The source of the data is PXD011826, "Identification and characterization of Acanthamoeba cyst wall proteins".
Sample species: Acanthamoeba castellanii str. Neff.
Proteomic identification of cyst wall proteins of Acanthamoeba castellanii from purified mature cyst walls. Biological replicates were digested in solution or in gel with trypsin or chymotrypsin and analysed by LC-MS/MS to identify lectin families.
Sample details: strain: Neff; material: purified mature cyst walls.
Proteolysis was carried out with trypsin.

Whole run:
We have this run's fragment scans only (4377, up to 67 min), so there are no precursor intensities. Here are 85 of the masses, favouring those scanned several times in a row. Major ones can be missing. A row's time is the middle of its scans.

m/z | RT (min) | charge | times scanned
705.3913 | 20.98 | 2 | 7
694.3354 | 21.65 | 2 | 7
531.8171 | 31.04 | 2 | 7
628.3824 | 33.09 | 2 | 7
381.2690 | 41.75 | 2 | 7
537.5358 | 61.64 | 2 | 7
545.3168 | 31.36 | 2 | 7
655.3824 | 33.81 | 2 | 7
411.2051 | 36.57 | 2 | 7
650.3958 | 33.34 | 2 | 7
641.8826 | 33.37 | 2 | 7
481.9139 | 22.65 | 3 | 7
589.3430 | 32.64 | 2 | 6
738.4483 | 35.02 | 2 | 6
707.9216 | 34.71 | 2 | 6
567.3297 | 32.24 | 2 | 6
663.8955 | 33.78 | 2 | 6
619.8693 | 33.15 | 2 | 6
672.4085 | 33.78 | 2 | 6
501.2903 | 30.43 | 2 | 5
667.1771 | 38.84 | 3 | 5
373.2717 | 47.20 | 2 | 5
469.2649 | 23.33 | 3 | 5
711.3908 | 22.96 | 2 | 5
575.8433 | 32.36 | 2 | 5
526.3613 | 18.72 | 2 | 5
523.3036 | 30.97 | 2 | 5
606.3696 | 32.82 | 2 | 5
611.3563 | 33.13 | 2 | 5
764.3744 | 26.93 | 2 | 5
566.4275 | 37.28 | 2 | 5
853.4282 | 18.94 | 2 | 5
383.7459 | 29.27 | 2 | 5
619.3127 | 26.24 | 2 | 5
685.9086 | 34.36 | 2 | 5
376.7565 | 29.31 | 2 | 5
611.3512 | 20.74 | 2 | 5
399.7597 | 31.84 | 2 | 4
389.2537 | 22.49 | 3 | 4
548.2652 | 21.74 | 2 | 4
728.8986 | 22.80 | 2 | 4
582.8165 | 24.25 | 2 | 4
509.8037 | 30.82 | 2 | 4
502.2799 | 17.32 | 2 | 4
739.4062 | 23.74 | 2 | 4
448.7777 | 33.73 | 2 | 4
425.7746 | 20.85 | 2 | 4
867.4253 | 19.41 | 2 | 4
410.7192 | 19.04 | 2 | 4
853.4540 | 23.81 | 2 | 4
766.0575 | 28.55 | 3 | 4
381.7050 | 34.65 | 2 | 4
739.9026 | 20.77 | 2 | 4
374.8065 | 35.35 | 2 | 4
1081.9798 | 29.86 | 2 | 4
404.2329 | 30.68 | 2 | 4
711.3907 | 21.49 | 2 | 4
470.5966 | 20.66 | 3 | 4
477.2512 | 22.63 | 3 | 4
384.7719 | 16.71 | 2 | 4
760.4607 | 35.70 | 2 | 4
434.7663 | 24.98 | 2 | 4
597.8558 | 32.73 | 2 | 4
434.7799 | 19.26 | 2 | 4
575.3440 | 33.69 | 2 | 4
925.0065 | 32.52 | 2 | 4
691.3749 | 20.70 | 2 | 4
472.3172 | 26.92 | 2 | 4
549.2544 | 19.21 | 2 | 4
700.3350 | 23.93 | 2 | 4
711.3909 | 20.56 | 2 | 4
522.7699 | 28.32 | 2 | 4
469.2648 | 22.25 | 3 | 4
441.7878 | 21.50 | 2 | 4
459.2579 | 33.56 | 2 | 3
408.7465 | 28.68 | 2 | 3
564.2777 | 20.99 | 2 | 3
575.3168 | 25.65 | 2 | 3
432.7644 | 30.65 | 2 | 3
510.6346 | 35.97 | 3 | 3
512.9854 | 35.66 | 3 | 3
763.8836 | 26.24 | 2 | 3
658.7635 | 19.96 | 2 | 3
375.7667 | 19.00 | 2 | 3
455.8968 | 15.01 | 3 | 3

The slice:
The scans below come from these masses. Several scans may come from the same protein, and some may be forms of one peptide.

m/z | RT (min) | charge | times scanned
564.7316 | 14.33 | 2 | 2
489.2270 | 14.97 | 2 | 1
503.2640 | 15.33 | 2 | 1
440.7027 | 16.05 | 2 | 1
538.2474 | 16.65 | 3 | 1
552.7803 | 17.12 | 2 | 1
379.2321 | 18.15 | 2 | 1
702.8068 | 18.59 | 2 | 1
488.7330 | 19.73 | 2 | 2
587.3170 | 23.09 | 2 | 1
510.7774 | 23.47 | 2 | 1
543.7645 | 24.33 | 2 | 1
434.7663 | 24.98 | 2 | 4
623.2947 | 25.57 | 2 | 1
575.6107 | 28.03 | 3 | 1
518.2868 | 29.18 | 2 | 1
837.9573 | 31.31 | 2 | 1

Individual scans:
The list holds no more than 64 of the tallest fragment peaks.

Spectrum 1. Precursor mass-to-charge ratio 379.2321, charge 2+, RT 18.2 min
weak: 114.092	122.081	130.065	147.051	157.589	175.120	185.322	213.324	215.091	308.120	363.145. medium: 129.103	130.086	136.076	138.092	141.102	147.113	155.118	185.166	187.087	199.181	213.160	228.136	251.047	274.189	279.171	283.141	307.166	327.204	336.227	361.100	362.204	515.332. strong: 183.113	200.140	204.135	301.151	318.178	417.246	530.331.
What each peak is:
129.103  y1-H2O+
130.086  y1-NH3+
147.113  y1+
185.166  internal IV-CO
200.140  a2+
204.135  y2+
213.160  internal IV
228.136  b2+
301.151  y3-NH3+
318.178  y3+
327.204  internal IVN
417.246  y4+
530.331  y5+
Putative peptide: NLIVNGK
Est. probability: 0.99

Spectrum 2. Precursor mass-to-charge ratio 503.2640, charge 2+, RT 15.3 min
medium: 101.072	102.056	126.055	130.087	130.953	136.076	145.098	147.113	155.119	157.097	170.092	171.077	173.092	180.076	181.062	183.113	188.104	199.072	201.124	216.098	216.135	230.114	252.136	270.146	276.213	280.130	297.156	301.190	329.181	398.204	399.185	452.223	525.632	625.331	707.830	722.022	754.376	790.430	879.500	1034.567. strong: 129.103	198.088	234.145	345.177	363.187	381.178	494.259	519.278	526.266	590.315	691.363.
What each peak is:
101.072  a1+
102.056  immonium E
129.103  y1-H2O+
130.087  y1-NH3+
145.098  internal TA-CO
147.113  y1+
157.097  internal GV
173.092  internal TA
183.113  internal VT-H2O
188.104  a2+
198.088  b2-H2O+
199.072  b2-NH3+
201.124  internal VT
216.098  b2+
216.135  y2-H2O+
230.114  internal TAG
234.145  y2+
297.156  b3-H2O+
329.181  internal VTAG
345.177  y3-H2O+
363.187  y3+
398.204  b4-H2O+
399.185  b4-NH3+
494.259  p-H2O++
519.278  y5+
526.266  b6-H2O+
590.315  y6+
625.331  b7-H2O+
691.363  y7+
754.376  b8-H2O+
790.430  y8+
Putative peptide: QSVTAGVESK
Est. probability: 0.99

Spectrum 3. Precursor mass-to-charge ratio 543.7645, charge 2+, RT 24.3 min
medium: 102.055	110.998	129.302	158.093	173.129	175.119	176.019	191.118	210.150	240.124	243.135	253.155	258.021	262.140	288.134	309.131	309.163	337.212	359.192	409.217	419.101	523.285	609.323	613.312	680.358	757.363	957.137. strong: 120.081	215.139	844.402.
What each peak is:
102.055  immonium E
120.081  immonium F
158.093  y1-NH3+
175.119  y1+
215.139  a2+
243.135  b2+
409.217  y3+
613.312  y5+
757.363  y7+
844.402  y8+
Putative peptide: LESGSGFSFR
Est. probability: 0.99

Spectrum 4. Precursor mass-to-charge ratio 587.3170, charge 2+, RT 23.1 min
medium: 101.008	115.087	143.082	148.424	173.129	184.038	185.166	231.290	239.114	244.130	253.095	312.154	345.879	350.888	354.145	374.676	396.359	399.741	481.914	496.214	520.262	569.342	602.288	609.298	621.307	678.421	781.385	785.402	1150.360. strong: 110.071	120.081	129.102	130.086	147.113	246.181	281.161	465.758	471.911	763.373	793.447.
What each peak is:
110.071  immonium H
115.087  a2+
120.081  immonium F
129.102  y1-H2O+
130.086  y1-NH3+
143.082  b2+
147.113  y1+
239.114  internal TH
244.130  b3+
246.181  y2+
253.095  internal HD
465.758  y8++
496.214  b5+
609.298  b6+
678.421  y6+
763.373  b8-H2O+
781.385  b8+
793.447  y7+
Putative peptide: AATHDLTAFVK
Est. probability: 0.99

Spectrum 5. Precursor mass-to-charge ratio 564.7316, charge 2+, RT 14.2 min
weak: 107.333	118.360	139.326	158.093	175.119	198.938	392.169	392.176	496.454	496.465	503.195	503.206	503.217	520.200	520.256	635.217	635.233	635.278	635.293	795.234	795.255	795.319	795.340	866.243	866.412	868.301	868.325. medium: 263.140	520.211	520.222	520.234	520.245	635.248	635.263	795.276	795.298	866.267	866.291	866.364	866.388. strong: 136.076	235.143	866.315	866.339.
What each peak is:
136.076  immonium Y
158.093  y1-NH3+
175.119  y1+
235.143  a2+
263.140  b2+
392.169  y3+
503.206  y4-NH3+
520.234  y4+
635.263  y5+
795.298  y6+
866.315  y7+
Putative peptide: YVAC[+57.0215]DQGC[+57.0215]R
Est. probability: 0.95

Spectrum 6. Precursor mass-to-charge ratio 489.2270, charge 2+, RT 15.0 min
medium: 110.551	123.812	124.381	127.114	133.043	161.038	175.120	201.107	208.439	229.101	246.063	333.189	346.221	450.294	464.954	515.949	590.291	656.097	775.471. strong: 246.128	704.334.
What each peak is:
133.043  a1+
175.120  y1+
246.128  a2+
333.189  y3+
590.291  y6+
704.334  y7+
Putative peptide: C[+57.0215]LNAADASR
Est. probability: 0.99

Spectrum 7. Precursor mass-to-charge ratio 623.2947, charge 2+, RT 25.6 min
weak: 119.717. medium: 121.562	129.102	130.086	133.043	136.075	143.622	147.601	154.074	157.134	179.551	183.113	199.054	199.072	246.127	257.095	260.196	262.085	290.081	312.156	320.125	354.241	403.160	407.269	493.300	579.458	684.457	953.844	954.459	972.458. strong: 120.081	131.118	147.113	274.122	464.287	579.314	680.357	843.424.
What each peak is:
120.081  immonium F
129.102  y1-H2O+
130.086  y1-NH3+
133.043  immonium C(cam)
136.075  immonium Y
147.113  y1+
246.127  a2+
260.196  y2+
262.085  internal C[+57.0215]E-CO
274.122  b2+
290.081  internal C[+57.0215]E
320.125  internal N[+0.9840]GF
403.160  b3+
407.269  y3+
464.287  y4+
579.314  y5+
680.357  y6+
843.424  y7+
954.459  y8-H2O+
972.458  y8+
Putative peptide: LC[+57.0215]EYTN[+0.9840]GFLK
Est. probability: 0.99

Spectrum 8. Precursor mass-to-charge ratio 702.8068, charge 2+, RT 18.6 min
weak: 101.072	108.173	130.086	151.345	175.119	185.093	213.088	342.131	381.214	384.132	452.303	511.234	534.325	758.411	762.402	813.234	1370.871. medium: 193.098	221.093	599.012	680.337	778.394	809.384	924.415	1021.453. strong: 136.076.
What each peak is:
101.072  immonium Q
130.086  y1-NH3+
136.076  immonium Y
185.093  internal PD-CO
193.098  a2+
213.088  internal PD
221.093  b2+
342.131  internal PDE
381.214  y3+
511.234  y9++
680.337  y6+
809.384  y7+
924.415  y8+
1021.453  y9+
Putative peptide: GYYPDENGQYAK
Est. probability: 0.99

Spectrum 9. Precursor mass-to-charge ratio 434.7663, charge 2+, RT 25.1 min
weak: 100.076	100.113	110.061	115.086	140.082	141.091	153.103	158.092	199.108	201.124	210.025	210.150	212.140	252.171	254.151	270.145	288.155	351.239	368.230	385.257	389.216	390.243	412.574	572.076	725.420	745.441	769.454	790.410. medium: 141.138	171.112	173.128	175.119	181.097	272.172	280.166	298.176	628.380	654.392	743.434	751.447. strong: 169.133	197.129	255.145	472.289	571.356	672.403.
What each peak is:
158.092  y1-NH3+
169.133  a2+
171.112  internal GL
175.119  y1+
197.129  b2+
654.392  y6-H2O+
672.403  y6+
751.447  y7-H2O+
769.454  y7+
Putative peptide: VPDGLVLR
Est. probability: 0.30

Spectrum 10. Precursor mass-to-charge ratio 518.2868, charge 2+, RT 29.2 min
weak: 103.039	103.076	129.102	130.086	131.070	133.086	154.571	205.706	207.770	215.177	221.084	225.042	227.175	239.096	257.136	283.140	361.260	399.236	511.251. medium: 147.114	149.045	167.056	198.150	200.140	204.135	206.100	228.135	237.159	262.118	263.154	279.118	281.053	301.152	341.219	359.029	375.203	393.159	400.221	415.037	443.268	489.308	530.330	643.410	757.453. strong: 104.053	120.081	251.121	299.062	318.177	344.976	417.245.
Against scan 1, this peptide measures about 278.11 Da heavier. Recurring here: scan 1's y1+, y2+, y3+, y4+ and y5+.
What each peak is:
104.053  immonium M
120.081  immonium F
129.102  y1-H2O+
130.086  y1-NH3+
147.114  y1+
200.140  internal NL-CO
204.135  y2+
227.175  internal LI
228.135  internal NL
251.121  a2+
262.118  internal FN
279.118  b2+
301.152  y3-NH3+
318.177  y3+
341.219  internal NLI
375.203  internal FNL
393.159  b3+
399.236  y4-H2O+
400.221  y4-NH3+
417.245  y4+
530.330  y5+
643.410  y6+
757.453  y7+
Putative peptide: MFNLIVNGK
Est. probability: 0.99

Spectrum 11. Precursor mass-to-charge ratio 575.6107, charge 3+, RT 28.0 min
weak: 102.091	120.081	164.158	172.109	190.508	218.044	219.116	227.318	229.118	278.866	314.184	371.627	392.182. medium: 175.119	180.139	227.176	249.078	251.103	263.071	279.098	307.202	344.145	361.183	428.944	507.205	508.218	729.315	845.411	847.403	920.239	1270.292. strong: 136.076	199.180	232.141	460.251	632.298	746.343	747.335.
What each peak is:
136.076  immonium Y
175.119  y1+
199.180  a2+
227.176  b2+
229.118  internal DL
232.141  y2+
251.103  internal YD-CO
263.071  internal DM[+15.9949]
279.098  internal YD
344.145  internal DLD
361.183  y3+
392.182  internal IYD
460.251  y4+
507.205  internal YDLD
632.298  y6+
729.315  y7-NH3+
746.343  y7+
845.411  y8+
Putative peptide: LIYDLDM[+15.9949]VNGDVEGR
Est. probability: 0.99

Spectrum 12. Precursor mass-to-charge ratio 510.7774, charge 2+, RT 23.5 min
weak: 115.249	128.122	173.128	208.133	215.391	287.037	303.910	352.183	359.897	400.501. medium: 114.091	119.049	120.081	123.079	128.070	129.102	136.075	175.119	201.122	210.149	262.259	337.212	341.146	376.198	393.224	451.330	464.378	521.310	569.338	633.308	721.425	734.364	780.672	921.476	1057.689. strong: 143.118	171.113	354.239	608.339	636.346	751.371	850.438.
What each peak is:
120.081  immonium F
143.118  a2+
171.113  b2+
175.119  y1+
393.224  y3+
636.346  y6+
751.371  y7+
850.438  y8+
921.476  y9+
Putative peptide: VAVDGSVFAR
Est. probability: 0.99

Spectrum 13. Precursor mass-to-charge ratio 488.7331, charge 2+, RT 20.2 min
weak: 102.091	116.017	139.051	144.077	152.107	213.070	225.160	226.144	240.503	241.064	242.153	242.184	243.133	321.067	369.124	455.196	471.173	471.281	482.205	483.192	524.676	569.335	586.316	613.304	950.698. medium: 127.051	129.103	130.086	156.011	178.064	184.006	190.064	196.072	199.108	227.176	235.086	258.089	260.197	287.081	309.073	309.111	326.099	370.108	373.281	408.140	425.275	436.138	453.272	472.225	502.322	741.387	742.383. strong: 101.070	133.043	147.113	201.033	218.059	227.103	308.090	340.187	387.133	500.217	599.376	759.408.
What each peak is:
129.103  y1-H2O+
130.086  y1-NH3+
133.043  immonium C(cam)
147.113  y1+
190.064  a2+
218.059  b2+
242.184  y2-H2O+
260.197  y2+
340.187  internal PEI
369.124  internal C[+57.0215]PE-H2O
373.281  y3+
387.133  internal C[+57.0215]PE
453.272  internal PEII
500.217  internal C[+57.0215]PEI
502.322  y4+
599.376  y5+
742.383  y6-NH3+
759.408  y6+
Putative peptide: GC[+57.0215]C[+57.0215]PEIIK
Est. probability: 0.99

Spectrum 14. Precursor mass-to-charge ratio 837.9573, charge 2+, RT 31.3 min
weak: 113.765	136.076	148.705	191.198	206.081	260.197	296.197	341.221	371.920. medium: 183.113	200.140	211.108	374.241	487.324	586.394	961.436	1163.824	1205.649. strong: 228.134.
What each peak is:
136.076  immonium Y
200.140  a2+
211.108  b2-NH3+
228.134  b2+
260.197  y2+
341.221  b3+
374.241  y3+
487.324  y4+
586.394  y5+
1205.649  y11+
Putative peptide: LNIEGGDYVQVINIK
Est. probability: 0.99

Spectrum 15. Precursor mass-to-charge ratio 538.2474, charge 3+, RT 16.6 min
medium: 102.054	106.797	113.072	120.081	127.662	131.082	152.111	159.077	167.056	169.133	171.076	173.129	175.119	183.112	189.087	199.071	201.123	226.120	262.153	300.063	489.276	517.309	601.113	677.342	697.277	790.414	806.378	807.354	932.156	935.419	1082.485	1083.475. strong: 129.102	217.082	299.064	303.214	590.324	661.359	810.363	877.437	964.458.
What each peak is:
102.054  immonium E
120.081  immonium F
129.102  y1-H2O+
131.082  a2+
152.111  y2++
159.077  b2+
303.214  y2+
517.309  y4+
677.342  y5+
806.378  y6+
807.354  b7+
935.419  y7+
1082.485  y8+
Putative peptide: ASEDKFEEC[+57.0215]VDRK
Est. probability: 0.99

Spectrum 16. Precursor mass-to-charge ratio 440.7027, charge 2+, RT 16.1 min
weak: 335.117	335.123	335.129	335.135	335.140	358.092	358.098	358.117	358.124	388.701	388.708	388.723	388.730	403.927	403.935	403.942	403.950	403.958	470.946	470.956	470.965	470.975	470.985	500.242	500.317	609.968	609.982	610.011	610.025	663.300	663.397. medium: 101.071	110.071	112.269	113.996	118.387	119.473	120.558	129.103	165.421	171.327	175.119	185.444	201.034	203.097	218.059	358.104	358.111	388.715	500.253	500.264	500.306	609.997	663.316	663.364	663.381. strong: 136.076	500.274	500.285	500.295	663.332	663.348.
What each peak is:
136.076  immonium Y
175.119  y1+
218.059  b2+
500.285  y4+
663.348  y5+
Putative peptide: GC[+57.0215]YPVER
Est. probability: 0.75

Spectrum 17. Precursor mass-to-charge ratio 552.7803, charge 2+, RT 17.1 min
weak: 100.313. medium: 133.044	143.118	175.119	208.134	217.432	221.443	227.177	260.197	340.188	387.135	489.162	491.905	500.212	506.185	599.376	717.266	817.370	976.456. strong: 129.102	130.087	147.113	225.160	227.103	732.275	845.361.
Relative to scan 13, this peptide measures about 128.09 Da heavier. Shared peaks include scan 13's y1+, y2+ and y5+.
What each peak is:
129.102  y1-H2O+
130.087  y1-NH3+
133.044  immonium C(cam)
147.113  y1+
227.103  internal PE
227.177  internal II
260.197  y2+
340.188  internal PEI
387.135  internal C[+57.0215]PE
489.162  b4-NH3+
506.185  b4+
599.376  y5+
732.275  b6+
817.370  a7+
845.361  b7+
976.456  y8+
Putative peptide: KGC[+57.0215]C[+57.0215]PEIIK
Est. probability: 0.99

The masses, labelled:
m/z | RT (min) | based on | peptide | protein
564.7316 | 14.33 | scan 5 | YVAC[+57.0215]DQGC[+57.0215]R | Uncharacterized protein (L8HEE2)
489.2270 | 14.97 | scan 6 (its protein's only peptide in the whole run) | C[+57.0215]LNAADASR | Choice-of-anchor A domain-containing protein (L8H9Z6) (rests on one peptide)
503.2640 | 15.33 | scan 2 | QSVTAGVESK | Eukaryotic porin protein (L8GMR7)
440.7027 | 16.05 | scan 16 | GC[+57.0215]YPVER (uncertain) | Uncharacterized protein (L8GJH8), if the peptide is right
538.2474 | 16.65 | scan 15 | ASEDKFEEC[+57.0215]VDRK | Choice-of-anchor A domain-containing protein (L8GRM4)
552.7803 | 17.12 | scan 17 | KGC[+57.0215]C[+57.0215]PEIIK | Glutathione Stransferase, C-terminal domain containing protein (L8H602)
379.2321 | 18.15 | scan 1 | NLIVNGK | Choice-of-anchor A domain-containing protein (L8GRM4)
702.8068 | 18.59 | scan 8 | GYYPDENGQYAK | Uncharacterized protein (L8GJH8)
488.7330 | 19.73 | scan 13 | GC[+57.0215]C[+57.0215]PEIIK | Glutathione Stransferase, C-terminal domain containing protein (L8H602)
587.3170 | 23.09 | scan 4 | AATHDLTAFVK | Eukaryotic porin protein (L8GMR7)
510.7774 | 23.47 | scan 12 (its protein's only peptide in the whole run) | VAVDGSVFAR | RNA-directed RNA polymerase (L8GF11) (rests on one peptide)
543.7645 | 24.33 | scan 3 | LESGSGFSFR | NHL repeatcontaining protein (L8GLW2)
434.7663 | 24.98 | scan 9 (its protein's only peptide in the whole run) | VPDGLVLR (only a guess) | Uncharacterized protein (L8GRU4), if the peptide is right (rests on one peptide)
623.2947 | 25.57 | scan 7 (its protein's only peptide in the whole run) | LC[+57.0215]EYTN[+0.9840]GFLK | Uncharacterized protein (L8HCG5) (rests on one peptide)
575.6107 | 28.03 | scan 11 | LIYDLDM[+15.9949]VNGDVEGR | Choice-of-anchor A domain-containing protein (L8GRM4)
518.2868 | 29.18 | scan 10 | MFNLIVNGK | Choice-of-anchor A domain-containing protein (L8GRM4)
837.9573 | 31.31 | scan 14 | LNIEGGDYVQVINIK | Choice-of-anchor A domain-containing protein (L8GRM4)

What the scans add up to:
- Scans 1, 10, 11, 14 and 15: 5 peptides of Choice-of-anchor A domain-containing protein (ACA1_164810, L8GRM4). These scans cover residues 150-162, 300-314, 343-351 and 439-453 of its 532 residues.
- Scans 2 and 4: 2 peptides of Eukaryotic porin protein (ACA1_105930, L8GMR7). These scans cover residues 167-176 and 198-208 of its 319 residues.
- Scans 13 and 17: 2 peptides of Glutathione Stransferase, C-terminal domain containing protein (ACA1_116240, L8H602). These scans cover residues 44-52 of its 507 residues.